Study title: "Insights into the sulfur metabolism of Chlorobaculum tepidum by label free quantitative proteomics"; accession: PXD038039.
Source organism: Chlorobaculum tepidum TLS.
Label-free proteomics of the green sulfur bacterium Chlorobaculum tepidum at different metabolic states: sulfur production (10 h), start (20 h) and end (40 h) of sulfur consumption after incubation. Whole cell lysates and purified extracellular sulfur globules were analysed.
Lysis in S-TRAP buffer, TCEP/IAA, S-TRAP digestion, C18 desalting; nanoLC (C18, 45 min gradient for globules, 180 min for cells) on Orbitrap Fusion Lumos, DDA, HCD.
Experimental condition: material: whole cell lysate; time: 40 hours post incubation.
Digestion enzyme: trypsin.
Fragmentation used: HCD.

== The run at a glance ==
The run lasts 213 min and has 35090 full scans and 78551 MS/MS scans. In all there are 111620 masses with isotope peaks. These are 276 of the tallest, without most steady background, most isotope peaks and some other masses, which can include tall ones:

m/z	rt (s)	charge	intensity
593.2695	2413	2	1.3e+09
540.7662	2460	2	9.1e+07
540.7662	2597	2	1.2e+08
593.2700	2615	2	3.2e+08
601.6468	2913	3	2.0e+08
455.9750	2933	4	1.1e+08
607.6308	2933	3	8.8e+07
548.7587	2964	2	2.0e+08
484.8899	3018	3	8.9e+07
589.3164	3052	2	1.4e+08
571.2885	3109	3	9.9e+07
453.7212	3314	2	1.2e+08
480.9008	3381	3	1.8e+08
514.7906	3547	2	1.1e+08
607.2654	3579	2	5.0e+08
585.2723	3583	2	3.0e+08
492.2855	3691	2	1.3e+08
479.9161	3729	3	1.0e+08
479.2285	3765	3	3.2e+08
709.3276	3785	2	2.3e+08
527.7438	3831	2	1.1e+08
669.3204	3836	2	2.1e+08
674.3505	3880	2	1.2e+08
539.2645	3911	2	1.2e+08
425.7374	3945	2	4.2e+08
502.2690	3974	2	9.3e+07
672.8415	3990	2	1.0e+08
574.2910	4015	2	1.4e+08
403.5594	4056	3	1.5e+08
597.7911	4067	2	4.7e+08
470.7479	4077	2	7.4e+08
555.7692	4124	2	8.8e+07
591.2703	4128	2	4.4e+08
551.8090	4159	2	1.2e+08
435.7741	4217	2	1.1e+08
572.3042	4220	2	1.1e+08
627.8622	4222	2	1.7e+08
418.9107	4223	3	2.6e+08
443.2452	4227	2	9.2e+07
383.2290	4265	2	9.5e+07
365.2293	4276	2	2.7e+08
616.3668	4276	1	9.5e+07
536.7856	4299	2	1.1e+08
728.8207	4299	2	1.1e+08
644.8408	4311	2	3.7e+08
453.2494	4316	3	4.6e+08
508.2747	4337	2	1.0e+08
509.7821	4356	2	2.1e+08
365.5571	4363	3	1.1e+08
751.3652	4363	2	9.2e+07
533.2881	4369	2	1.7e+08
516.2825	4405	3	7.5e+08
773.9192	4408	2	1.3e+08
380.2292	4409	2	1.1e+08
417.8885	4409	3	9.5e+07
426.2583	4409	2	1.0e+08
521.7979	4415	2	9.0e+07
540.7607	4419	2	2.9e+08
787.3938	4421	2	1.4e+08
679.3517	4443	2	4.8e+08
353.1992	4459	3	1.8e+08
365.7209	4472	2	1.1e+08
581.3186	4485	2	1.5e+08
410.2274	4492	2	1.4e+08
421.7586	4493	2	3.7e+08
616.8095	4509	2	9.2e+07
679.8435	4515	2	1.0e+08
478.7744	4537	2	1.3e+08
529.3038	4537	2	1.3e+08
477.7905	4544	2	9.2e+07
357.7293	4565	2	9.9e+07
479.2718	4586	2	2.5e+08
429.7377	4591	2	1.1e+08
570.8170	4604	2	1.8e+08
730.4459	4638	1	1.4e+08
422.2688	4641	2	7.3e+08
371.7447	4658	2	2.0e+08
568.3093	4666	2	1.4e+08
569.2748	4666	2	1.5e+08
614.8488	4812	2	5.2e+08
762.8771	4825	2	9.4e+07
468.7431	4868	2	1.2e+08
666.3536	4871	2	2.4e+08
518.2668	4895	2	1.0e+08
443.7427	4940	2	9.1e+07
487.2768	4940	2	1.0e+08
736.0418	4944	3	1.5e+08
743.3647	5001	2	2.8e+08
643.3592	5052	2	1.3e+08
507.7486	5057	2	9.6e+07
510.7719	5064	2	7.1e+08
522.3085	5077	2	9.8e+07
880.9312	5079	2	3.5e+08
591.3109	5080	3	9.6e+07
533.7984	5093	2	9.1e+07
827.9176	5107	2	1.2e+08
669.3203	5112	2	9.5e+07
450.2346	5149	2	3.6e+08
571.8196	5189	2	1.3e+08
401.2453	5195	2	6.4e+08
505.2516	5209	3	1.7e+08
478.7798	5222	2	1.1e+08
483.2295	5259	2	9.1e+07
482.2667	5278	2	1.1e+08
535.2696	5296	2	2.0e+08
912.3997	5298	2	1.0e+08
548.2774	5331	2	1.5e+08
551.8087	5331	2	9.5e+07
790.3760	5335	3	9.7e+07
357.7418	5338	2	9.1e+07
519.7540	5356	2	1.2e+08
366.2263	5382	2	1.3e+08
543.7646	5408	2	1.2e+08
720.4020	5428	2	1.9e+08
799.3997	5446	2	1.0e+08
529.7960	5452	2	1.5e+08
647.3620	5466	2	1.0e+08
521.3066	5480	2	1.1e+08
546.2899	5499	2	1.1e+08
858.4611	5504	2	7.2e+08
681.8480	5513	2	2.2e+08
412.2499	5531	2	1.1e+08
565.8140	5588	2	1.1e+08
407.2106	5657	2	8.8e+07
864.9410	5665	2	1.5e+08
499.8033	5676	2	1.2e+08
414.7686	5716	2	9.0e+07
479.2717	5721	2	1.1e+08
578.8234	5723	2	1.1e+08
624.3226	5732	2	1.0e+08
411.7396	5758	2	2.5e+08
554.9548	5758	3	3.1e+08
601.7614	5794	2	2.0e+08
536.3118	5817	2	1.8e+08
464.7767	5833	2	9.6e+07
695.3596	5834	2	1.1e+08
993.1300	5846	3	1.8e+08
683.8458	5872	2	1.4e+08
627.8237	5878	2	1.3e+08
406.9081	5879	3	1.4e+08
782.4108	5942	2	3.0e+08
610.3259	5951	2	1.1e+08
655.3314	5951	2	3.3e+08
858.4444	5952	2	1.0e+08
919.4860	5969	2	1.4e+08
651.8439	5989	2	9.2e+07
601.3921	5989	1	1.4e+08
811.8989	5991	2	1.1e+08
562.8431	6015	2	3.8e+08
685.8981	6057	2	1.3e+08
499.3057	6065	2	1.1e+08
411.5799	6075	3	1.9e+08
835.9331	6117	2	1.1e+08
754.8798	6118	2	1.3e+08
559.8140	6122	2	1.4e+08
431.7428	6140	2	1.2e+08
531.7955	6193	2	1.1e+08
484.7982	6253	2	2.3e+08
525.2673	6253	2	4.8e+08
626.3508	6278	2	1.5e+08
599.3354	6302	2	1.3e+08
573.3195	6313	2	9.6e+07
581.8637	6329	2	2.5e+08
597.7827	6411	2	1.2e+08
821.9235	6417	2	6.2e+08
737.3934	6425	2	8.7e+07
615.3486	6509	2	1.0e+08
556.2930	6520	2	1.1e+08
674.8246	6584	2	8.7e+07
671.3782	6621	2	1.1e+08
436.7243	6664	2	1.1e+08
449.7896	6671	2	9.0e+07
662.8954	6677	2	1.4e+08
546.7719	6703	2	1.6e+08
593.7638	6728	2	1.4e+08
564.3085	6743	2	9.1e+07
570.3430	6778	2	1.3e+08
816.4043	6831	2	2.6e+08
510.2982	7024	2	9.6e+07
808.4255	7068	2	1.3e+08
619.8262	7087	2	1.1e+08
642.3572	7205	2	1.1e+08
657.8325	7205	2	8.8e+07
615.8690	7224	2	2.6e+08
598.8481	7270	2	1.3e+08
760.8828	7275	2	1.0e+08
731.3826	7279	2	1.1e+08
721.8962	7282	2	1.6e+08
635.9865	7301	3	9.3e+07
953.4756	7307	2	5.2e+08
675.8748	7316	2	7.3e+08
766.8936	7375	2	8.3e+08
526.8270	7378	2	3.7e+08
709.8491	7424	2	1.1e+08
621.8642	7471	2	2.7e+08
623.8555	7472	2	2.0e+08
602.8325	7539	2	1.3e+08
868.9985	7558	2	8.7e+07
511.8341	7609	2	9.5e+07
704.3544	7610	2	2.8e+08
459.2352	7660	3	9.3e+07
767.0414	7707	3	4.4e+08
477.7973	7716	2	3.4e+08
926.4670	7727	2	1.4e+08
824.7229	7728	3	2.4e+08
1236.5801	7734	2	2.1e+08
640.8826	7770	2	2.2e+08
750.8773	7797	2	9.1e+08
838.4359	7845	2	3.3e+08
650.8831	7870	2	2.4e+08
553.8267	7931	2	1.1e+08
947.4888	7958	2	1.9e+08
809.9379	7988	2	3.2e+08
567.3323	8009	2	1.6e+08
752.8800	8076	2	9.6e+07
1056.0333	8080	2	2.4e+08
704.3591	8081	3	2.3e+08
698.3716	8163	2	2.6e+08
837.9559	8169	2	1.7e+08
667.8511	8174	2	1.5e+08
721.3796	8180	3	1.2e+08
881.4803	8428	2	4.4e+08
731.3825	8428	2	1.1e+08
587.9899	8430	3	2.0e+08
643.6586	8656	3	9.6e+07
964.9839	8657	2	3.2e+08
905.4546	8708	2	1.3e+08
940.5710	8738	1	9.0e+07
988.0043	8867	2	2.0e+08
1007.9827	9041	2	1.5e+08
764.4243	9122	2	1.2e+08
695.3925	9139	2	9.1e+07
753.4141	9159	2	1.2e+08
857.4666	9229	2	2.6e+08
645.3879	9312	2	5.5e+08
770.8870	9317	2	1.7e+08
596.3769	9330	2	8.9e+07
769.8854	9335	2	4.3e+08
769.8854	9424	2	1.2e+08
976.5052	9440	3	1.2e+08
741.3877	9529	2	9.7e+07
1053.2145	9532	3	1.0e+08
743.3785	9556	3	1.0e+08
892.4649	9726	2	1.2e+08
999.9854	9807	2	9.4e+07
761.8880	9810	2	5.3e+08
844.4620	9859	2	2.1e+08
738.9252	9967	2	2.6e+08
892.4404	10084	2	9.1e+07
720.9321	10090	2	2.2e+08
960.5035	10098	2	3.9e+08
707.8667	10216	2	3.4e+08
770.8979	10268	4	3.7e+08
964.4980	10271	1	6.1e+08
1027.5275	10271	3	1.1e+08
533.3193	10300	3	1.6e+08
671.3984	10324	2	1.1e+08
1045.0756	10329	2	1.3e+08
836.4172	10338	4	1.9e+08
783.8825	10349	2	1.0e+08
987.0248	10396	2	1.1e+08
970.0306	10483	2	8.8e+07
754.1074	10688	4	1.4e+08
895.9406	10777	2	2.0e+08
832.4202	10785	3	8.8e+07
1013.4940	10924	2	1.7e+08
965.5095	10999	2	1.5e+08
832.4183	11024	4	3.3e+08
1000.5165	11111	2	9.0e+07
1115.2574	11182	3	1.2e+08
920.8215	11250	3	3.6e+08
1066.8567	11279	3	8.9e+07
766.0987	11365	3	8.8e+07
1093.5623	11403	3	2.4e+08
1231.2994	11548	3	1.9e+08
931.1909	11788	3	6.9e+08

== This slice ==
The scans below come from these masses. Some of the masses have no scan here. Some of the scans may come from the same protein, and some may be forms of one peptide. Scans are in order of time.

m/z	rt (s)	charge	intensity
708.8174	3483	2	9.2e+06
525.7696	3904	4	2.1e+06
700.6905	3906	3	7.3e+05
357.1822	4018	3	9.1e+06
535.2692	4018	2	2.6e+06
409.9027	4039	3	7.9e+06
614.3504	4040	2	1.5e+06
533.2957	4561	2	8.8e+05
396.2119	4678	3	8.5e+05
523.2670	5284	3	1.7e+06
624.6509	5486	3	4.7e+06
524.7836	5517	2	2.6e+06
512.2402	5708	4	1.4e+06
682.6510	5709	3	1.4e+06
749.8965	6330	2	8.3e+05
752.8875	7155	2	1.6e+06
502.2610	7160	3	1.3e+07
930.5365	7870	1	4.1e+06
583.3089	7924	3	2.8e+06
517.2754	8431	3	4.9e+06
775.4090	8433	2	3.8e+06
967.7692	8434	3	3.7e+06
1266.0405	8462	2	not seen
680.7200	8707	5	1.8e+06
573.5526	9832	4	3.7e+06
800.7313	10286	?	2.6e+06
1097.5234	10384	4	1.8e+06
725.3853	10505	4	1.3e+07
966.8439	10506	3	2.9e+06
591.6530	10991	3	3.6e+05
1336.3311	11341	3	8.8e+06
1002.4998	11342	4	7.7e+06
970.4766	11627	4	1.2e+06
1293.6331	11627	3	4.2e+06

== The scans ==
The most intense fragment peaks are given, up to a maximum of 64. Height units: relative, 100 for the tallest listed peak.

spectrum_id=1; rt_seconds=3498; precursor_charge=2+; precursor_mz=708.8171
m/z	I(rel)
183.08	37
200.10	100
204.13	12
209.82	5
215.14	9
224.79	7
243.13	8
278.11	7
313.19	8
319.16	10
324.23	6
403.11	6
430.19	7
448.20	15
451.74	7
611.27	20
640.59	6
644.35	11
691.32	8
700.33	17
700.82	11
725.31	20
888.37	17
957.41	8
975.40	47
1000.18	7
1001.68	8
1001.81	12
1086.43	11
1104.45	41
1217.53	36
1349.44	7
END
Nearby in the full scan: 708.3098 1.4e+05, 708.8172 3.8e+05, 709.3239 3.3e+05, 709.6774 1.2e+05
Putative IDs:
#1 AQIESYNYEDGK [99%]
Source protein: Trigger factor (tig, Q8KB57)
Labelled peaks: 183.08 [b2-NH3]; 200.10 [b2]; 204.13 [y2]; 215.14 [IE-CO internal]; 243.13 [IE internal]; 278.11 [YN internal]; 313.19 [b3]; 319.16 [y3]; 430.19 [y4-H2O]; 448.20 [y4]; 611.27 [y5]; 725.31 [y6]; 888.37 [y7]; 975.40 [y8]; 1086.43 [y9-H2O]; 1104.45 [y9]; 1217.53 [y10]

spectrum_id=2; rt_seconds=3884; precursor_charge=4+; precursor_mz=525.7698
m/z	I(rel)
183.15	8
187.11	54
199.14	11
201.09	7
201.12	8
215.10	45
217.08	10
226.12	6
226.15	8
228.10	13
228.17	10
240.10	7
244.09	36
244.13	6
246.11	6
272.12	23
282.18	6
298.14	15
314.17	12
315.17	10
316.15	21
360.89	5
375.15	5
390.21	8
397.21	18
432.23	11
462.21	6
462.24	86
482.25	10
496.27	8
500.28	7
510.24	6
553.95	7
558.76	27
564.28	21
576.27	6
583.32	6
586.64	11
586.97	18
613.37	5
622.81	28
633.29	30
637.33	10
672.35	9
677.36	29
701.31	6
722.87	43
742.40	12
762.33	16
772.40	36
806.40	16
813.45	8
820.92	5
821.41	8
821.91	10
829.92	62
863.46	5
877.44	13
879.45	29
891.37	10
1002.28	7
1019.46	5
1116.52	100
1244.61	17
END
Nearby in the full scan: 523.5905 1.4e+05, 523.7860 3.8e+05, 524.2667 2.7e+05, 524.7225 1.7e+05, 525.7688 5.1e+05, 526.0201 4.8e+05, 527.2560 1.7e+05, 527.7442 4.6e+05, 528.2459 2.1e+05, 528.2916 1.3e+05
Putative IDs:
#1 AGDVVDVTVKPKEEGGETNR [99%]
Source protein: Trigger factor (tig, Q8KB57)
Labelled peaks: 187.11 [DV-CO internal]; 199.14 [VV internal]; 201.12 [VT internal]; 215.10 [DV internal]; 226.15 [KP internal]; 228.17 [VK internal]; 244.09 [b3]; 272.12 [GDV internal]; 298.14 [DVT-H2O internal]; 314.17 [DVV internal]; 316.15 [DVT internal]; 390.21 [y3]; 482.25 [y13^3+]; 510.24 [y9^2+]; 558.76 [y10^2+]; 576.27 [y5]; 586.64 [y16^3+]; 586.97 [y16^3+ iso1]; 622.81 [y11^2+]; 633.29 [y6]; 672.35 [y12^2+]; 722.87 [y13^2+]; 762.33 [y7]; 772.40 [y14^2+]; 820.92 [y15-H2O^2+]; 821.41 [y15-NH3^2+]; 821.91 [y15-NH3^2+ iso1]; 829.92 [y15^2+]; 879.45 [y16^2+]; 891.37 [y8]; 1019.46 [y9]; 1116.52 [y10]; 1244.61 [y11]

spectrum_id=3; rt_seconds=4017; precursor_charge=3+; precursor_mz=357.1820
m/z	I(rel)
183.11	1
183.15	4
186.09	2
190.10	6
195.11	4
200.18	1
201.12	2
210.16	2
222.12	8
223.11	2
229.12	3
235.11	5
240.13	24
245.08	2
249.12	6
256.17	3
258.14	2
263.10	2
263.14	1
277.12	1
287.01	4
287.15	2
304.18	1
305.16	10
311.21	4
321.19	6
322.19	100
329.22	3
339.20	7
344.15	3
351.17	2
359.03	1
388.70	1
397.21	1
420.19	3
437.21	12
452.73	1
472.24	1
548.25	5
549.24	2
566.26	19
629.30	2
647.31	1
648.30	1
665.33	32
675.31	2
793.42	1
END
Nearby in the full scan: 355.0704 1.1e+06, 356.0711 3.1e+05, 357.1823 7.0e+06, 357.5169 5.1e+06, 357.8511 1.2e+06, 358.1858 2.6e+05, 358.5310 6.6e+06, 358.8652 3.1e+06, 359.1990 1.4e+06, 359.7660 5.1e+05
Putative IDs:
#1 FEKVEDFR [99%]
Source protein: Trigger factor (tig, Q8KB57)
Labelled peaks: 201.12 [VE-CO internal]; 229.12 [VE internal]; 235.11 [DF-CO internal]; 240.13 [EK-H2O internal]; 245.08 [ED internal]; 249.12 [a2]; 258.14 [EK internal]; 263.10 [DF internal]; 277.12 [b2]; 304.18 [y2-H2O]; 305.16 [y2-NH3]; 322.19 [y2]; 344.15 [VED internal]; 388.70 [y6-NH3^2+]; 397.21 [y6^2+]; 420.19 [y3-NH3]; 437.21 [y3]; 452.73 [y7-H2O^2+]; 472.24 [KVED internal]; 548.25 [y4-H2O]; 566.26 [y4]; 647.31 [y5-H2O]; 648.30 [y5-NH3]; 665.33 [y5]; 793.42 [y6]

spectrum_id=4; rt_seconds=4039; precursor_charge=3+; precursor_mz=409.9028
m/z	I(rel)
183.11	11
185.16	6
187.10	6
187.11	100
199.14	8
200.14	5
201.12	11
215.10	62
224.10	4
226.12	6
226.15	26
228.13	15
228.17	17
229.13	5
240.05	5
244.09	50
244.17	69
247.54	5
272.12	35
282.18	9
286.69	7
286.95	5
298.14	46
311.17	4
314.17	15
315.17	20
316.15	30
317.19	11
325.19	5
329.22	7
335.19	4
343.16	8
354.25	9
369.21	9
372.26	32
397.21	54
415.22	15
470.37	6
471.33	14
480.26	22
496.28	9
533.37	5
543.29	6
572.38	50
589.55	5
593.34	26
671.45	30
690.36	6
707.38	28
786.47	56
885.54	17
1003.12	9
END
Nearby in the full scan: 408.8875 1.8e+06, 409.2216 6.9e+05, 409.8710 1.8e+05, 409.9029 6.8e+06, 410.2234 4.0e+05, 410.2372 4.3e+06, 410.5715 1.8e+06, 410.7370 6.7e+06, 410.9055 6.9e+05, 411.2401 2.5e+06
Relative to scan 2, this peptide measures about 872.36 Da lighter. The peaks in common include that scan's b3. Shifted by that mass, divided by the ion's charge: that scan's y11 to 372.26 (y3 here), y13^2+ to 286.69 (y5^2+ here).
Putative IDs:
#1 AGDVVDVTVKPK [99%]
Source protein: Trigger factor (tig, Q8KB57)
Labelled peaks: 226.15 [y2-H2O]; 244.09 [b3]; 244.17 [y2]; 272.12 [GDV internal]; 286.69 [y5^2+]; 298.14 [DVT-H2O internal]; 314.17 [DVV internal]; 315.17 [a4]; 316.15 [DVT internal]; 329.22 [TVK internal]; 343.16 [b4]; 354.25 [y3-H2O]; 372.26 [y3]; 415.22 [VDVT internal]; 471.33 [y4]; 572.38 [y5]; 671.45 [y6]; 786.47 [y7]; 885.54 [y8]

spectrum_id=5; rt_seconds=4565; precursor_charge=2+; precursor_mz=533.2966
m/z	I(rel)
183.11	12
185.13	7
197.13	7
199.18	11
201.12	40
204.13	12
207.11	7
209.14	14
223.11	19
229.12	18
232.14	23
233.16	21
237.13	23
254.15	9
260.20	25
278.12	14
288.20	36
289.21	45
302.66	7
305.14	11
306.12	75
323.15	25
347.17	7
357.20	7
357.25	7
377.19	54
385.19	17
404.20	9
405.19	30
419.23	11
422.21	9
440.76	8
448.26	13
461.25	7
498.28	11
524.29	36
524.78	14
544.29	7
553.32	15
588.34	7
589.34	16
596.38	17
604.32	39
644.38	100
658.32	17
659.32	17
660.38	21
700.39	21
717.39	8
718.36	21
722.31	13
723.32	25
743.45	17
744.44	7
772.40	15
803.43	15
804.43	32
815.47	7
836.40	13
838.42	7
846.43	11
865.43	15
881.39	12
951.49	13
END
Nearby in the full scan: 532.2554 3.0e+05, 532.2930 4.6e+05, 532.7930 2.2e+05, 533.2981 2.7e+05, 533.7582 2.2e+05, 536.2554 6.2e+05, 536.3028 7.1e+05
Putative IDs:
#1 QGHVPVGMLK [99%]
Source protein: Trigger factor (tig, Q8KB57)
Labelled peaks: 254.15 [PVG internal]; 260.20 [y2]; 305.14 [b3-H2O]; 306.12 [b3-NH3]; 323.15 [b3]; 385.19 [PVGM internal]; 404.20 [b4-H2O]; 405.19 [b4-NH3]; 422.21 [b4]; 440.76 [y8^2+]; 448.26 [y4]; 498.28 [PVGML internal]; 524.29 [precursor-H2O^2+]; 524.78 [precursor-NH3^2+]; 644.38 [y6]; 743.45 [y7]

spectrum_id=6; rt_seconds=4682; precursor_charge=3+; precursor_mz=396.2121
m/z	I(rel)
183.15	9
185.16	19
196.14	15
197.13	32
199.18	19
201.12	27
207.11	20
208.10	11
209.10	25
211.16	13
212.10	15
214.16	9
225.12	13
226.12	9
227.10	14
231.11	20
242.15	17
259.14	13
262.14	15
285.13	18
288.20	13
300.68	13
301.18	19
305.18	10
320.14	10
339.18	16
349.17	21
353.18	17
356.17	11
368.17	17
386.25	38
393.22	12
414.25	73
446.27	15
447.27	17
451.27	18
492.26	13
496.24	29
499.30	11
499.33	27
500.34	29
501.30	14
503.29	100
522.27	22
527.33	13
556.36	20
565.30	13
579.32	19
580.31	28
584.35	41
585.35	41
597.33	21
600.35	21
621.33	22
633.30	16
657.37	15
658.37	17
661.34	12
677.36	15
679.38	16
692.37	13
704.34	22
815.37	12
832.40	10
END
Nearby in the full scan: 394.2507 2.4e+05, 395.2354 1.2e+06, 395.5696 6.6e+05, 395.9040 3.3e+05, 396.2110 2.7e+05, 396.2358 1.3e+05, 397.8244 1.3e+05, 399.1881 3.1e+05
Putative IDs:
#1 LQLQAHFSDK [90%]
Source protein: Trigger factor (tig, Q8KB57)
Labelled peaks: 214.16 [a2]; 225.12 [b2-NH3]; 242.15 [b2]; 262.14 [y2]; 349.17 [y3]; 496.24 [y4]; 633.30 [y5]; 704.34 [y6]; 815.37 [y7-NH3]; 832.40 [y7]
Probable co-eluting peptide: RVSALGPGGLTR, 3+, precursor 395.24. Ions: 414.25 [b4]; 446.27 [y4]; 503.29 [y5]; 527.33 [b5]; 584.35 [b6]; 600.35 [y6]; 657.37 [y7]

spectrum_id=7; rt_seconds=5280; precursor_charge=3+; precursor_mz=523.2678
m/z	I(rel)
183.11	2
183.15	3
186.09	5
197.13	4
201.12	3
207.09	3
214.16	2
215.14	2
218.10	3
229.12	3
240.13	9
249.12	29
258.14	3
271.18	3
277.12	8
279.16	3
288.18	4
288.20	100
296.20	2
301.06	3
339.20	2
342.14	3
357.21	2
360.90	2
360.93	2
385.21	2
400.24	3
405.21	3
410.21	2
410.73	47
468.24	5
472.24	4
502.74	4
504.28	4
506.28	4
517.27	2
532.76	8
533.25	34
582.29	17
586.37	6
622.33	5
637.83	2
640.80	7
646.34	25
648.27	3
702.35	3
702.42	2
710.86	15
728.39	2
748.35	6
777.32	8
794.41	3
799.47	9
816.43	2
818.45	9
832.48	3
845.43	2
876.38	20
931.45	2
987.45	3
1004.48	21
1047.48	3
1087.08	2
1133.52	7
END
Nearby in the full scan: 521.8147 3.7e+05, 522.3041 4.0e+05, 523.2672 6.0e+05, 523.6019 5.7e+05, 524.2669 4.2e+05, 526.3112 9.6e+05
Putative IDs:
#1 FEKVEDFRNDIR [99%]
Source protein: Trigger factor (tig, Q8KB57)
Labelled peaks: 201.12 [VE-CO internal]; 229.12 [VE internal]; 240.13 [EK-H2O internal]; 249.12 [a2]; 258.14 [EK internal]; 271.18 [y2-NH3]; 277.12 [b2]; 288.20 [y2]; 339.20 [EKV-H2O internal]; 357.21 [EKV internal]; 405.21 [b3]; 410.73 [y6^2+]; 468.24 [y7^2+]; 472.24 [KVED internal]; 504.28 [b4]; 517.27 [y4]; 532.76 [y8^2+]; 533.25 [DFRN internal]; 582.29 [y9^2+]; 637.83 [y10-NH3^2+]; 640.80 [b10^2+]; 646.34 [y10^2+]; 702.35 [y11-NH3^2+]; 710.86 [y11^2+]; 748.35 [b6]; 1047.48 [y8-NH3]

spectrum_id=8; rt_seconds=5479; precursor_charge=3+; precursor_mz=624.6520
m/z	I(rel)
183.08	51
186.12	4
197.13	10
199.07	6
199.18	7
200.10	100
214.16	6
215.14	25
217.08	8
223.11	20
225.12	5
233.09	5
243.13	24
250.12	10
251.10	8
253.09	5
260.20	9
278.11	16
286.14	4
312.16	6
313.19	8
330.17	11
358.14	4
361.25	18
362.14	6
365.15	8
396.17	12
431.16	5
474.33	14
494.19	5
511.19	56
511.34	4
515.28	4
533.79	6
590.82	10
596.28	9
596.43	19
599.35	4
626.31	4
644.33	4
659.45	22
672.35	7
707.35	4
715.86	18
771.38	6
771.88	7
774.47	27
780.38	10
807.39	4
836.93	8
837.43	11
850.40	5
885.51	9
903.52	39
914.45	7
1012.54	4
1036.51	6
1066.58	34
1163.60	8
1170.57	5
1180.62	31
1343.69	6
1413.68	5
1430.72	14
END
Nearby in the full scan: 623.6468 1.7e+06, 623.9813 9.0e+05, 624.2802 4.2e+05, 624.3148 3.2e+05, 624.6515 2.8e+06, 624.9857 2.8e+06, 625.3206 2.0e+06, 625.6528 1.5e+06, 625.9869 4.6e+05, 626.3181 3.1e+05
Compared with scan 1, the neutral mass is about 455.31 Da heavier. Shared peaks include that scan's b2 and b3. Moved by the same mass: scan 1's y2 to 659.45 (y6 here), y3 to 774.47 (y7 here), y4 to 903.52 (y8 here), y5 to 1066.58 (y9 here), y6 to 1180.62 (y10 here).
Putative IDs:
#1 AQIESYNYEDGKLTIK [99%]
Source protein: Trigger factor (tig, Q8KB57)
Labelled peaks: 183.08 [b2-NH3]; 186.12 [GK internal]; 197.13 [LT-H2O internal]; 199.07 [ES-H2O internal]; 200.10 [b2]; 215.14 [LT internal]; 217.08 [ES internal]; 223.11 [SY-CO internal]; 225.12 [IE-H2O internal]; 233.09 [SY-H2O internal]; 243.13 [IE internal]; 250.12 [YN-CO internal]; 251.10 [SY internal]; 260.20 [y2]; 278.11 [YN internal]; 312.16 [IES-H2O internal]; 313.19 [b3]; 330.17 [IES internal]; 361.25 [y3]; 365.15 [SYN internal]; 474.33 [y4]; 494.19 [ESYN internal]; 533.79 [y9^2+]; 590.82 [y10^2+]; 659.45 [y6]; 672.35 [y11^2+]; 707.35 [y12-NH3^2+]; 715.86 [y12^2+]; 771.38 [y13-H2O^2+]; 771.88 [y13-H2O^2+ iso1]; 774.47 [y7]; 780.38 [y13^2+]; 836.93 [y14^2+]; 837.43 [y14^2+ iso1]; 885.51 [y8-H2O]; 903.52 [y8]; 1066.58 [y9]; 1163.60 [y10-NH3]; 1180.62 [y10]; 1343.69 [y11]; 1413.68 [y12-NH3]; 1430.72 [y12]

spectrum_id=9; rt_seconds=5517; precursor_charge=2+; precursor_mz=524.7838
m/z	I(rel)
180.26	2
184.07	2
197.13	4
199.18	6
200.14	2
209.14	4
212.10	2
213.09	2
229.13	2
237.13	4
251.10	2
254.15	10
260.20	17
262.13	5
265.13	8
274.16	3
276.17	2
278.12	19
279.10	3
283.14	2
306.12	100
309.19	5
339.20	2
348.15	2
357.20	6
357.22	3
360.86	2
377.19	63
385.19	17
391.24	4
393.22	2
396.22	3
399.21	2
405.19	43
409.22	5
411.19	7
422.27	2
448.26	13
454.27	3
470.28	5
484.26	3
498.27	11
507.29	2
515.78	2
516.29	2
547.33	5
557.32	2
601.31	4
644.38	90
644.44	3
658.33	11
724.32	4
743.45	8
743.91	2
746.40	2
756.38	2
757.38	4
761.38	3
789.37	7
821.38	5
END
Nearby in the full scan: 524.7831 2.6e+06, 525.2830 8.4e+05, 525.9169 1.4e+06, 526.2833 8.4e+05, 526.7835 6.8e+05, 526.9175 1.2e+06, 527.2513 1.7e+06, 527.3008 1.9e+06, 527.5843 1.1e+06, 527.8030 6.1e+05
Against scan 5, the neutral mass is about 17.03 Da lighter. Shared peaks include scan 5's y2, y4, y6 and y7. Shifted by that mass: scan 5's b3 to 306.12, b4 to 405.19.
Putative IDs:
#1 [Gln->pyro-Glu]-QGHVPVGMLK [99%]
Source protein: Trigger factor (tig, Q8KB57)
Labelled peaks: 197.13 [VP internal]; 209.14 [HV-CO internal]; 237.13 [HV internal]; 254.15 [PVG internal]; 260.20 [y2]; 278.12 [a3]; 306.12 [b3]; 377.19 [a4]; 385.19 [PVGM internal]; 391.24 [y3]; 405.19 [b4]; 448.26 [y4]; 498.27 [PVGML internal]; 515.78 [precursor-H2O^2+]; 547.33 [y5]; 601.31 [b6]; 644.38 [y6]; 658.33 [b7]; 743.45 [y7]; 761.38 [a8]; 789.37 [b8]

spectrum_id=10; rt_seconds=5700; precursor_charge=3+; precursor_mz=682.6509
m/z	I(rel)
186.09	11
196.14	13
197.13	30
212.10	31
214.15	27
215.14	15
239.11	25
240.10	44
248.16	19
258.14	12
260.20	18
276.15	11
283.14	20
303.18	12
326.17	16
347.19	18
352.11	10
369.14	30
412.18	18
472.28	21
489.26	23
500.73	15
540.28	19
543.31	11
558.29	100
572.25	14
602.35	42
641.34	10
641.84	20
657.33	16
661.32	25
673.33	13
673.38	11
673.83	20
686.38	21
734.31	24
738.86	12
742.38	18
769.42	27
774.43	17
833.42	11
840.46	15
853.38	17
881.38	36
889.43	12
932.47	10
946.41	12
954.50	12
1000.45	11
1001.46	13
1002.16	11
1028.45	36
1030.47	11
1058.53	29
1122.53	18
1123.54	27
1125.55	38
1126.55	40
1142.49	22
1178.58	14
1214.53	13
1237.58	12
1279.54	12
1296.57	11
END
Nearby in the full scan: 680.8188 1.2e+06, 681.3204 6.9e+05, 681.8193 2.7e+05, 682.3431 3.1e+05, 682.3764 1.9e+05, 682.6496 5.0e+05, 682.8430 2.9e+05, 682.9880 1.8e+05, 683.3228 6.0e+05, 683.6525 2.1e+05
Putative IDs:
#1 GFDEREFFNAM[Oxidation]KPNAEK [99%]
Source protein: Trigger factor (tig, Q8KB57)
Labelled peaks: 258.14 [y2-H2O]; 276.15 [y2]; 283.14 [PNA internal]; 347.19 [y3]; 412.18 [PNAE internal]; 540.28 [y5-H2O]; 558.29 [y5]; 661.32 [precursor-CH4SO^3+]; 686.38 [y6]; 734.31 [b6]; 769.42 [y7-CH4SO]; 833.42 [y7]; 840.46 [y8-CH4SO]; 853.38 [a7]; 881.38 [b7]; 954.50 [y9-CH4SO]; 1000.45 [a8]; 1001.46 [a8 iso1]; 1028.45 [b8]; 1142.49 [b9]; 1296.57 [b11-CH4SO]

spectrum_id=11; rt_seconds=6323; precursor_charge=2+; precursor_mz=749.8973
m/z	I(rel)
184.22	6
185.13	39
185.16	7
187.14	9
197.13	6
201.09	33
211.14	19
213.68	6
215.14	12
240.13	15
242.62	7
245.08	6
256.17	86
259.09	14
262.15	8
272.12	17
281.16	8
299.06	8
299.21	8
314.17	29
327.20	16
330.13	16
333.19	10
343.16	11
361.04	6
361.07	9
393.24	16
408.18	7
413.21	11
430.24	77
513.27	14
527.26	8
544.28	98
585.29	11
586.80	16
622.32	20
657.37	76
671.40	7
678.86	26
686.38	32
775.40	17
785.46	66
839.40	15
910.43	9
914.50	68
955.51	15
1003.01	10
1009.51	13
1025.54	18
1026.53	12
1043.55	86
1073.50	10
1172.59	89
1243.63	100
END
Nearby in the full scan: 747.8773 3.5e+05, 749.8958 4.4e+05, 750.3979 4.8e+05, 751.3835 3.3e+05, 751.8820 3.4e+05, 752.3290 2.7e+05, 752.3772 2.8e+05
Putative IDs:
#1 AAIAEEEKINPASR [99%]
Source protein: Trigger factor (tig, Q8KB57)
Labelled peaks: 185.13 [AI internal]; 201.09 [AE internal]; 256.17 [b3]; 259.09 [EE internal]; 262.15 [y2]; 299.21 [a4]; 314.17 [IAE internal]; 327.20 [b4]; 330.13 [AEE internal]; 333.19 [y3]; 393.24 [y7^2+]; 413.21 [y4-NH3]; 430.24 [y4]; 513.27 [y9-H2O^2+]; 527.26 [y5-NH3]; 544.28 [y5]; 585.29 [b6]; 586.80 [y10^2+]; 622.32 [y11^2+]; 657.37 [y6]; 678.86 [y12^2+]; 785.46 [y7]; 914.50 [y8]; 955.51 [b9]; 1025.54 [y9-H2O]; 1026.53 [y9-NH3]; 1043.55 [y9]; 1172.59 [y10]; 1243.63 [y11]

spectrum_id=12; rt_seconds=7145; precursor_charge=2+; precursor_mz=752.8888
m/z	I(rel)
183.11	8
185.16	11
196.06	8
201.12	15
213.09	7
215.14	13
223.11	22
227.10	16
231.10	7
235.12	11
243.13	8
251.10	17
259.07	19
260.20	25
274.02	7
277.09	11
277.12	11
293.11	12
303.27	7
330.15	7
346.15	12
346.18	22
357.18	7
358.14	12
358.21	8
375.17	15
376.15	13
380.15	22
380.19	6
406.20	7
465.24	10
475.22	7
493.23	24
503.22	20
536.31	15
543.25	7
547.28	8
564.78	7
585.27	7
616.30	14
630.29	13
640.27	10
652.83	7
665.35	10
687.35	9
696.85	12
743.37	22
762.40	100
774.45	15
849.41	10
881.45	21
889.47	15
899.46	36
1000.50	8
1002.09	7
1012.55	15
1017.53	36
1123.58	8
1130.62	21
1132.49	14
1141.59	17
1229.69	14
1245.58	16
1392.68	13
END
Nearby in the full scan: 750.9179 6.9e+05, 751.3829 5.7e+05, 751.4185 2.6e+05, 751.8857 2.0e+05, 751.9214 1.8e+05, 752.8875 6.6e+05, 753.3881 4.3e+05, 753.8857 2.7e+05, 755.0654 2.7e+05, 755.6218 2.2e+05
Putative IDs:
#1 ISYEIHPEFELK [99%]
Source protein: Trigger factor (tig, Q8KB57)
Labelled peaks: 183.11 [b2-H2O]; 201.12 [b2]; 215.14 [EI-CO internal]; 223.11 [SY-CO internal]; 227.10 [PE internal]; 235.12 [HP internal]; 243.13 [EI internal]; 251.10 [SY internal]; 260.20 [y2]; 277.12 [EF internal]; 293.11 [YE internal]; 346.18 [b3-H2O]; 380.15 [SYE internal]; 380.19 [EIH internal]; 406.20 [YEI internal]; 465.24 [a4]; 475.22 [b4-H2O]; 493.23 [b4]; 503.22 [PEFE internal]; 536.31 [y4]; 616.30 [PEFEL internal]; 652.83 [y10^2+]; 665.35 [y5]; 743.37 [b6]; 762.40 [y6]; 881.45 [y7-H2O]; 899.46 [y7]; 1012.55 [y8]; 1123.58 [y9-H2O]; 1141.59 [y9]; 1245.58 [b10]
Probable co-eluting peptide: EM[Oxidation]VIQDTLGNITR, 2+, precursor 753.39. Ions: 277.09 [b2]; 376.15 [b3]; 774.45 [y7]; 889.47 [y8]; 1017.53 [y9]; 1130.62 [y10]; 1229.69 [y11]

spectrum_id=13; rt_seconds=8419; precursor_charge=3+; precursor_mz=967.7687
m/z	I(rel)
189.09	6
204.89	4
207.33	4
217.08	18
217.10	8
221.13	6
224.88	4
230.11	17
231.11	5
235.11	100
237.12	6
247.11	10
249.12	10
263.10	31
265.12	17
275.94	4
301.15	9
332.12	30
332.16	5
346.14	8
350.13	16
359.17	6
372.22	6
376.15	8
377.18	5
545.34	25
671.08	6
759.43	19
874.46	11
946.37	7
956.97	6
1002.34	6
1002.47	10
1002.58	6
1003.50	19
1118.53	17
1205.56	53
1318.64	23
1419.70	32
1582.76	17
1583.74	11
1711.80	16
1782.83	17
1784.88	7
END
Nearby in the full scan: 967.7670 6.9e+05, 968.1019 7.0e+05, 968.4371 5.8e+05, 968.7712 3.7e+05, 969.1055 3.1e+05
Putative IDs:
#1 DFSEYTFTQAEYTISDEDVDREIK [99%]
Source protein: Trigger factor (tig, Q8KB57)
Labelled peaks: 189.09 [SE-CO internal]; 217.08 [SE internal]; 221.13 [TF-CO internal]; 230.11 [TQ internal]; 231.11 [TF-H2O internal]; 235.11 [a2]; 237.12 [YT-CO internal]; 247.11 [YT-H2O internal]; 249.12 [TF internal]; 263.10 [b2]; 265.12 [YT internal]; 301.15 [TQA internal]; 332.12 [b3-H2O]; 350.13 [b3]; 545.34 [y4]; 759.43 [y6]; 874.46 [y7]; 1003.50 [y8]; 1118.53 [y9]; 1205.56 [y10]; 1318.64 [y11]; 1419.70 [y12]; 1582.76 [y13]; 1711.80 [y14]; 1782.83 [y15]

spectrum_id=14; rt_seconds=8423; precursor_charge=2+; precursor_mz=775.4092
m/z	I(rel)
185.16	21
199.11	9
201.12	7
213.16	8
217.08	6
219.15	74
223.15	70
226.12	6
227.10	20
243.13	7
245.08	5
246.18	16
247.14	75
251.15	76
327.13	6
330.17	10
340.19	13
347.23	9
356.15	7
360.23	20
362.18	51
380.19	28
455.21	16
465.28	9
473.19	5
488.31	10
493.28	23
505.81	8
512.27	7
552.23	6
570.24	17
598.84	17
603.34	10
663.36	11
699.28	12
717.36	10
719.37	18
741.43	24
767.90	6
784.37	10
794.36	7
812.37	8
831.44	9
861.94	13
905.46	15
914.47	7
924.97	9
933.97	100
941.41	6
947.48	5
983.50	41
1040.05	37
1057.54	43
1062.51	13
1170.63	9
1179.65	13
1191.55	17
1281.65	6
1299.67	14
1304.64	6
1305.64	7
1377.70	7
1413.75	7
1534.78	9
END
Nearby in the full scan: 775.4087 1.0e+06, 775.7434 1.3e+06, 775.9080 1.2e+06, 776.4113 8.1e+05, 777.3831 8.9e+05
Putative IDs:
#1 HLELPELDDELVK [99%]
Source protein: Trigger factor (tig, Q8KB57)
Labelled peaks: 223.15 [a2]; 246.18 [y2]; 251.15 [b2]; 340.19 [ELP internal]; 362.18 [b3-H2O]; 380.19 [b3]; 455.21 [PELD internal]; 465.28 [a4]; 473.19 [ELDD internal]; 488.31 [y4]; 493.28 [b4]; 570.24 [PELDD internal]; 603.34 [y5]; 699.28 [PELDDE internal]; 719.37 [b6]; 831.44 [y7]; 947.48 [b8]; 1057.54 [y9]; 1062.51 [b9]; 1170.63 [y10]; 1191.55 [b10]; 1281.65 [y11-H2O]; 1299.67 [y11]; 1304.64 [b11]; 1305.64 [b11 iso1]

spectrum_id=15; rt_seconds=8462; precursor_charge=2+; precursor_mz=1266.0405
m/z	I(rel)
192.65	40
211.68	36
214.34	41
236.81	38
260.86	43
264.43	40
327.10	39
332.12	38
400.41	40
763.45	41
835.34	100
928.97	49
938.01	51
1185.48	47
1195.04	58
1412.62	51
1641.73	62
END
Putative IDs:
#1 DFSEYTFTQAEYTISDEDVDR [60%]
Source protein: Trigger factor (tig, Q8KB57), if the peptide is right
Labelled peaks: 332.12 [b3-H2O]; 835.34 [y7]; 1412.62 [y12]; 1641.73 [y14]

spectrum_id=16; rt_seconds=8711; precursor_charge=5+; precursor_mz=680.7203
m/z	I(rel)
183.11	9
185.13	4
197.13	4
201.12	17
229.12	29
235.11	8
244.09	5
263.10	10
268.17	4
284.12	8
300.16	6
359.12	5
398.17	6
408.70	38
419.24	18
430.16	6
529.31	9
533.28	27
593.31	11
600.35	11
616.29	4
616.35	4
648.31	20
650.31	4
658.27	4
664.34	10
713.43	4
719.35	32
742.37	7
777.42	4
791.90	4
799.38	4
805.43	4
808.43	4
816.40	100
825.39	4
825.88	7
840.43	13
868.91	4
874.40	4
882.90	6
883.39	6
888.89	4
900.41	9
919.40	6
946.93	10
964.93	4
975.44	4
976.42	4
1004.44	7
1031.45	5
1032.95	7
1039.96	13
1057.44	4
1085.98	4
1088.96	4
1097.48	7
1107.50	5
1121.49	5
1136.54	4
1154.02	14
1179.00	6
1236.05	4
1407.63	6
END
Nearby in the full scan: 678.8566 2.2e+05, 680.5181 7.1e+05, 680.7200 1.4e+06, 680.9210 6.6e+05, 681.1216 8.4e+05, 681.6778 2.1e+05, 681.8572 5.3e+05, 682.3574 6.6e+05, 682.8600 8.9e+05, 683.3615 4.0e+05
Putative IDs:
#1 LDADGADIEGSKNENHHFNLEYLPADNPFR isolated at M+1 [90%]
Source protein: Trigger factor (tig, Q8KB57)
Labelled peaks: 201.12 [a2]; 229.12 [b2]; 244.09 [NE internal]; 284.12 [PAD internal]; 300.16 [b3]; 359.12 [DADG internal]; 398.17 [PADN internal]; 408.70 [y7^2+]; 419.24 [y3]; 533.28 [y4]; 648.31 [y5]; 658.27 [b7]; 719.35 [y6]; 799.38 [y7-NH3]; 816.40 [y7]; 1032.95 [b19^2+]; 1154.02 [b21^2+]

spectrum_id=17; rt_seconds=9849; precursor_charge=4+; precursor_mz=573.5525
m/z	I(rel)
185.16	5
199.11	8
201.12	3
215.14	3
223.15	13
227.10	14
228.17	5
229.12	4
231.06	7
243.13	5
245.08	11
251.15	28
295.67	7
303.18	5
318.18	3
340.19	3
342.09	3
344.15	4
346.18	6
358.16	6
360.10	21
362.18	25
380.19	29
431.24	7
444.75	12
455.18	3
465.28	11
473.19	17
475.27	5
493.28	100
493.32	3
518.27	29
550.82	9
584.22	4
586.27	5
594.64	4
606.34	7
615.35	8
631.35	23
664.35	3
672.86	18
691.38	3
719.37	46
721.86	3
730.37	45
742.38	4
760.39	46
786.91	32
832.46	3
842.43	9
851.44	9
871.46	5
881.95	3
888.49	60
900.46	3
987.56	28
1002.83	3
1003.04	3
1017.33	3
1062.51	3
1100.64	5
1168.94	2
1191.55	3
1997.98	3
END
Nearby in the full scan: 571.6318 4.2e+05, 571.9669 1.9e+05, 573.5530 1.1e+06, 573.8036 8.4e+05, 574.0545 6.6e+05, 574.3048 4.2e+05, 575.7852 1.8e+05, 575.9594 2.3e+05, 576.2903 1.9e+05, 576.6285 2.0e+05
Relative to scan 14, this peptide measures about 741.38 Da heavier. The peaks in common include that scan's b2, b3, b4, b6, b9 and b10. Shifted by that mass: scan 14's y2 to 987.56 (y8 here).
Putative IDs:
#1 HLELPELDDELVKEISQQR [99%]
Source protein: Trigger factor (tig, Q8KB57)
Labelled peaks: 199.11 [PE-CO internal]; 201.12 [IS internal]; 215.14 [LE-CO internal]; 223.15 [a2]; 227.10 [PE internal]; 228.17 [VK internal]; 229.12 [LD internal]; 231.06 [DD internal]; 243.13 [LE internal]; 245.08 [DE internal]; 251.15 [b2]; 295.67 [b5^2+]; 303.18 [y2]; 340.19 [ELP internal]; 342.09 [DDE-H2O internal]; 344.15 [LDD internal]; 358.16 [ELD internal]; 360.10 [DDE internal]; 362.18 [b3-H2O]; 380.19 [b3]; 431.24 [y3]; 444.75 [y7^2+]; 465.28 [a4]; 473.19 [ELDD internal]; 475.27 [b4-H2O]; 493.28 [b4]; 518.27 [y4]; 550.82 [y9^2+]; 606.34 [y10-H2O^2+]; 615.35 [y10^2+]; 631.35 [y5]; 664.35 [y11-NH3^2+]; 672.86 [y11^2+]; 691.38 [a6]; 719.37 [b6]; 721.86 [y12-NH3^2+]; 730.37 [y12^2+]; 742.38 [y6-H2O]; 760.39 [y6]; 786.91 [y13^2+]; 832.46 [b7]; 842.43 [y14-H2O^2+]; 851.44 [y14^2+]; 871.46 [y7-NH3]; 888.49 [y7]; 987.56 [y8]; 1062.51 [b9]; 1100.64 [y9]; 1191.55 [b10]

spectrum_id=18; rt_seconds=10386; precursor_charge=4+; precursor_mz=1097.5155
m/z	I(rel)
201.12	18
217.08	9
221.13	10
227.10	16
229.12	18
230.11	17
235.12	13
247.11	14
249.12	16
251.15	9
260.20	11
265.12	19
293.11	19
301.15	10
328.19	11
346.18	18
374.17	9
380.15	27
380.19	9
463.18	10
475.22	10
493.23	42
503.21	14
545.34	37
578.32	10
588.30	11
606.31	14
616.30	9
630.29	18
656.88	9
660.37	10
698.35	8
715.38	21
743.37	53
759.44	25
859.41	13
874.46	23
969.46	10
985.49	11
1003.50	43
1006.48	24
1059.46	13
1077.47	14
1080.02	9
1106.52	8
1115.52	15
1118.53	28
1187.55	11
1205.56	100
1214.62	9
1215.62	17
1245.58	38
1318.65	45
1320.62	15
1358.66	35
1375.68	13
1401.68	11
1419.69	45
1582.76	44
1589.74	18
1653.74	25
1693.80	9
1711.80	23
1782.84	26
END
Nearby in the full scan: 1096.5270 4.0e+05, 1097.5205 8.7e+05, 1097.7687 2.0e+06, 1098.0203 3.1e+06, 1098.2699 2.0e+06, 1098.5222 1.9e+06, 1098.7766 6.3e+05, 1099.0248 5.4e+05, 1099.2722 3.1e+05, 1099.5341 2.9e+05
Relative to scan 13, the neutral mass is about 1485.75 Da heavier. Shared peaks include that scan's y8, y9, y10, y11, y12, y13, y14 and y15.
Putative IDs:
#1 ISYEIHPEFELKDFSEYTFTQAEYTISDEDVDREIK [99%]
Source protein: Trigger factor (tig, Q8KB57)
Labelled peaks: 201.12 [b2]; 217.08 [SE internal]; 221.13 [TF-CO internal]; 227.10 [PE internal]; 230.11 [TQ internal]; 235.12 [HP internal]; 247.11 [YT-H2O internal]; 249.12 [TF internal]; 251.15 [IH internal]; 260.20 [y2]; 265.12 [YT internal]; 293.11 [YE internal]; 301.15 [TQA internal]; 346.18 [b3-H2O]; 374.17 [PEF internal]; 380.15 [SYE internal]; 380.19 [EIH internal]; 475.22 [b4-H2O]; 493.23 [b4]; 503.21 [PEFE internal]; 545.34 [y4]; 578.32 [a5]; 588.30 [b5-H2O]; 606.31 [b5]; 616.30 [PEFEL internal]; 660.37 [y5]; 715.38 [a6]; 743.37 [b6]; 759.44 [y6]; 874.46 [y7]; 969.46 [b8]; 985.49 [y8-H2O]; 1003.50 [y8]; 1006.48 [y17^2+]; 1080.02 [y18^2+]; 1106.52 [b18-NH3^2+]; 1118.53 [y9]; 1187.55 [y10-H2O]; 1205.56 [y10]; 1245.58 [b10]; 1318.65 [y11]; 1358.66 [b11]; 1401.68 [y12-H2O]; 1419.69 [y12]; 1582.76 [y13]; 1693.80 [y14-H2O]; 1711.80 [y14]; 1782.84 [y15]

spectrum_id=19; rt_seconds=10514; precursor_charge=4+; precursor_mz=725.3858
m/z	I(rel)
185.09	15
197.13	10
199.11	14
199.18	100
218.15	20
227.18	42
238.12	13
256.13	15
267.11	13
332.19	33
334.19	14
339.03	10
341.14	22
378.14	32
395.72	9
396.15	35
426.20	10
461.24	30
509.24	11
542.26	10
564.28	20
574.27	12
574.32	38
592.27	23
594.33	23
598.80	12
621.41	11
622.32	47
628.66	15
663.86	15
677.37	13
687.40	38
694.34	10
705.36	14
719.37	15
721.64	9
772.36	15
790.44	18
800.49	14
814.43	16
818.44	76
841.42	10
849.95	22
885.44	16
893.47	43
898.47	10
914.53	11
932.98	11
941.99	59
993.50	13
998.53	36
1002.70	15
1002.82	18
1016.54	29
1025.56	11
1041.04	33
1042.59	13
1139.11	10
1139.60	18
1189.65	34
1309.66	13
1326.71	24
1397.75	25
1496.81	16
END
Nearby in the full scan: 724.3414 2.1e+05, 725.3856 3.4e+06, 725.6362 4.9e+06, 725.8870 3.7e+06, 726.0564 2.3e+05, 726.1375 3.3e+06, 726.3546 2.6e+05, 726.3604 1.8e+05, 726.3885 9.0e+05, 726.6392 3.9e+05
Putative IDs:
#1 LIEEHPVPTPSAMVAHFQNILLENAK [99%]
Source protein: Trigger factor (tig, Q8KB57)
Labelled peaks: 185.09 [PS internal]; 197.13 [PV internal]; 199.11 [PT internal]; 199.18 [a2]; 218.15 [y2]; 227.18 [b2]; 238.12 [PSA-H2O internal]; 256.13 [PSA internal]; 267.11 [EH internal]; 332.19 [y3]; 334.19 [HPV internal]; 378.14 [EEH-H2O internal]; 396.15 [EEH internal]; 461.24 [y4]; 509.24 [IEEH internal]; 574.32 [y5]; 594.33 [a5]; 622.32 [b5]; 663.86 [y11^2+]; 687.40 [y6]; 719.37 [b6]; 790.44 [a7]; 800.49 [y7]; 814.43 [y14^2+]; 818.44 [b7]; 849.95 [y15^2+]; 893.47 [y16^2+]; 914.53 [y8]; 932.98 [y17-H2O^2+]; 941.99 [y17^2+]; 998.53 [b9-H2O]; 1016.54 [b9]; 1025.56 [y9-NH3]; 1041.04 [y19^2+]; 1042.59 [y9]; 1139.11 [y21^2+]; 1139.60 [y21^2+ iso1]; 1189.65 [y10]; 1326.71 [y11]; 1397.75 [y12]; 1496.81 [y13]

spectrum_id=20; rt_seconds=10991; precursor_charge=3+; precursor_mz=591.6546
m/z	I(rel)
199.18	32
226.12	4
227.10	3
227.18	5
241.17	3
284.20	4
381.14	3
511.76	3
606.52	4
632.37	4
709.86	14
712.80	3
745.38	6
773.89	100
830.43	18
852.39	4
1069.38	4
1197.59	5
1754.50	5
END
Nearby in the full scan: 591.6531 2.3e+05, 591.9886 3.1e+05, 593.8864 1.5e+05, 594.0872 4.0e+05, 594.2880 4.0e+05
Putative IDs:
#1 IIGPSIEAEVAEKMASK [60%]
Source protein: Trigger factor (tig, Q8KB57), if the peptide is right
Labelled peaks: 199.18 [a2]; 227.18 [b2]; 284.20 [b3]; 745.38 [y14^2+]; 773.89 [y15^2+]; 830.43 [y16^2+]

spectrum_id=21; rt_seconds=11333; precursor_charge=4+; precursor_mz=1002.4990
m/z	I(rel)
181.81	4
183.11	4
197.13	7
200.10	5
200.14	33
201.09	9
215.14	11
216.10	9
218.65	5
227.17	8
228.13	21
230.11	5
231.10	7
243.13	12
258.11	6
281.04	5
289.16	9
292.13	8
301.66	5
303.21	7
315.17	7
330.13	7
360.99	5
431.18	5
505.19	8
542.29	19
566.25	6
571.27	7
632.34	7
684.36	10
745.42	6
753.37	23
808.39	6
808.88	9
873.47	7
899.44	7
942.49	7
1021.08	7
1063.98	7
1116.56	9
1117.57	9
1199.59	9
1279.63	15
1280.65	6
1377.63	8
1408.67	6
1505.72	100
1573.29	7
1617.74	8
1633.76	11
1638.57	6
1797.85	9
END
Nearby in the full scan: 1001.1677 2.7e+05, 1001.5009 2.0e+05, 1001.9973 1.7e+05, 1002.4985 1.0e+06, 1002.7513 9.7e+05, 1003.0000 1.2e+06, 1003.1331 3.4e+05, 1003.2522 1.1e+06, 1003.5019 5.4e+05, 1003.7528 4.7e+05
Putative IDs:
#1 NITNVSEIAQELEIILTAEEYQPEYDQQLEEARK [90%]
Source protein: Trigger factor (tig, Q8KB57)
Labelled peaks: 197.13 [IT-H2O internal]; 200.10 [AQ internal]; 200.14 [a2]; 201.09 [AE internal]; 215.14 [IT internal]; 216.10 [TN internal]; 227.17 [II internal]; 228.13 [b2]; 230.11 [QE-CO internal]; 243.13 [EI internal]; 258.11 [QE internal]; 292.13 [YQ internal]; 303.21 [y2]; 315.17 [TNV internal]; 330.13 [AEE internal]; 431.18 [TAEE internal]; 505.19 [PEYD internal]; 542.29 [b5]; 632.34 [y5]; 745.42 [y6]; 753.37 [y12^2+]; 808.39 [y13-H2O^2+]; 808.88 [y13-NH3^2+]; 873.47 [y7]; 942.49 [b9]; 1116.56 [y9]; 1117.57 [y9 iso1]; 1199.59 [b11]; 1279.63 [y10]; 1408.67 [y11]; 1505.72 [y12]; 1633.76 [y13]

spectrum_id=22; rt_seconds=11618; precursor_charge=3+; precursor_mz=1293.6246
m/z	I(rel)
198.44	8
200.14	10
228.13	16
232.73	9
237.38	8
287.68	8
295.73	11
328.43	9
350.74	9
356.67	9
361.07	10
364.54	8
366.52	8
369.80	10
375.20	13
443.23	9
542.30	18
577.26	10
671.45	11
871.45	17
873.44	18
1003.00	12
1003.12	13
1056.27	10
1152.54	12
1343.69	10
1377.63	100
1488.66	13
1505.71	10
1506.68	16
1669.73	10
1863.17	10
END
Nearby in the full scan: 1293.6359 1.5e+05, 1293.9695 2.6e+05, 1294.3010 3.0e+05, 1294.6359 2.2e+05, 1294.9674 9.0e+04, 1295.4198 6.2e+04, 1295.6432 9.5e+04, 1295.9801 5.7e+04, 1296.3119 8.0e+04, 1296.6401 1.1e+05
Compared with scan 21, the neutral mass is about 128.11 Da lighter. Recurring here: scan 21's b2 and b5. Shifted by that mass: that scan's y12 to 1377.63 (y11 here).
Putative IDs:
#1 NITNVSEIAQELEIILTAEEYQPEYDQQLEEAR [90%]
Source protein: Trigger factor (tig, Q8KB57)
Labelled peaks: 200.14 [a2]; 228.13 [b2]; 375.20 [y3]; 443.23 [b4]; 542.30 [b5]; 871.45 [b8]; 873.44 [y7]; 1377.63 [y11]; 1488.66 [y12-NH3]; 1505.71 [y12]

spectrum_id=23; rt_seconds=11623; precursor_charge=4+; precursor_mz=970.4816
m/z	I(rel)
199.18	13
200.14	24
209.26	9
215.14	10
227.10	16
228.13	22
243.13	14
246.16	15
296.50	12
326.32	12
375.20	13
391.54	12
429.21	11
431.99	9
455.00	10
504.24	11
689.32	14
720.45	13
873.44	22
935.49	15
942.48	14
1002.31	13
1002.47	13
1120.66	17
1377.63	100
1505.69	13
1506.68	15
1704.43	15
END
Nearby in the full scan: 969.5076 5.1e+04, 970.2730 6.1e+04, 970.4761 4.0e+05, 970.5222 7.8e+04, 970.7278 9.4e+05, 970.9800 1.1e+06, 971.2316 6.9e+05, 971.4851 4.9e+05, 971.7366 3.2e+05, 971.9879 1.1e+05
The same neutral mass as scan 22, in a different charge state and at about the same time. The peaks in common include that scan's b2, y3, y7, y11 and y12.
Putative IDs:
#1 NITNVSEIAQELEIILTAEEYQPEYDQQLEEAR [90%]
Source protein: Trigger factor (tig, Q8KB57)
Labelled peaks: 200.14 [a2]; 215.14 [IT internal]; 227.10 [PE internal]; 228.13 [b2]; 243.13 [EI internal]; 246.16 [y2]; 375.20 [y3]; 504.24 [y4]; 689.32 [y11^2+]; 873.44 [y7]; 942.48 [b9]; 1377.63 [y11]; 1505.69 [y12]

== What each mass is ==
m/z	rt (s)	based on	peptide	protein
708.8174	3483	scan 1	AQIESYNYEDGK	tig
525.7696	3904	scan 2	AGDVVDVTVKPKEEGGETNR	tig
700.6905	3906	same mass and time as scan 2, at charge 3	AGDVVDVTVKPKEEGGETNR	tig
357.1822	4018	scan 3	FEKVEDFR	tig
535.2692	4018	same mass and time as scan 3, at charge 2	FEKVEDFR	tig
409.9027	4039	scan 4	AGDVVDVTVKPK	tig
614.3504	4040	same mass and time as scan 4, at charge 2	AGDVVDVTVKPK	tig
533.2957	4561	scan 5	QGHVPVGMLK	tig
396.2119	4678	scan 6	LQLQAHFSDK	tig
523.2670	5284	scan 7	FEKVEDFRNDIR	tig
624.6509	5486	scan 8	AQIESYNYEDGKLTIK	tig
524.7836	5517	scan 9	[Gln->pyro-Glu]-QGHVPVGMLK	tig
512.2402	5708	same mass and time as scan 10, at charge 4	GFDEREFFNAM[Oxidation]KPNAEK	tig
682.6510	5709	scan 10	GFDEREFFNAM[Oxidation]KPNAEK	tig
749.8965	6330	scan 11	AAIAEEEKINPASR	tig
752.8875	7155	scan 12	ISYEIHPEFELK	tig
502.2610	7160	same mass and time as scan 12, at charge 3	ISYEIHPEFELK	tig
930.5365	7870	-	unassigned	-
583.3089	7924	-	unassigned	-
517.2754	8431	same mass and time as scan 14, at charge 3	HLELPELDDELVK	tig
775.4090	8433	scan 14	HLELPELDDELVK	tig
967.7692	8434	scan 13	DFSEYTFTQAEYTISDEDVDREIK	tig
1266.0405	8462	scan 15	DFSEYTFTQAEYTISDEDVDR (uncertain)	tig, if the peptide is right
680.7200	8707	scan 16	LDADGADIEGSKNENHHFNLEYLPADNPFR isolated at M+1	tig
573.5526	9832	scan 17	HLELPELDDELVKEISQQR	tig
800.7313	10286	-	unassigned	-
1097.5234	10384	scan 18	ISYEIHPEFELKDFSEYTFTQAEYTISDEDVDREIK	tig
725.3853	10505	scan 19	LIEEHPVPTPSAMVAHFQNILLENAK	tig
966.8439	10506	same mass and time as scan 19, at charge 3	LIEEHPVPTPSAMVAHFQNILLENAK	tig
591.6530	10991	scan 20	IIGPSIEAEVAEKMASK (uncertain)	tig, if the peptide is right
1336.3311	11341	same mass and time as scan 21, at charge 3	NITNVSEIAQELEIILTAEEYQPEYDQQLEEARK	tig
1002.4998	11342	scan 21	NITNVSEIAQELEIILTAEEYQPEYDQQLEEARK	tig
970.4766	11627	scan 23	NITNVSEIAQELEIILTAEEYQPEYDQQLEEAR	tig
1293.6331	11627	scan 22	NITNVSEIAQELEIILTAEEYQPEYDQQLEEAR	tig

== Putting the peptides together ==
- Scans 1, 2, 3, 4, 5, 6, 7, 8, 9, 10, 11, 12, 13, 14, 16, 17, 18, 19, 21, 22 and 23: 19 peptides of Trigger factor (tig, Q8KB57). These scans cover residues 4-37, 46-55, 76-141, 170-199, 207-226, 236-276, 289-314 and 324-340 of its 426 residues. Scans 15 and 20 may belong here too.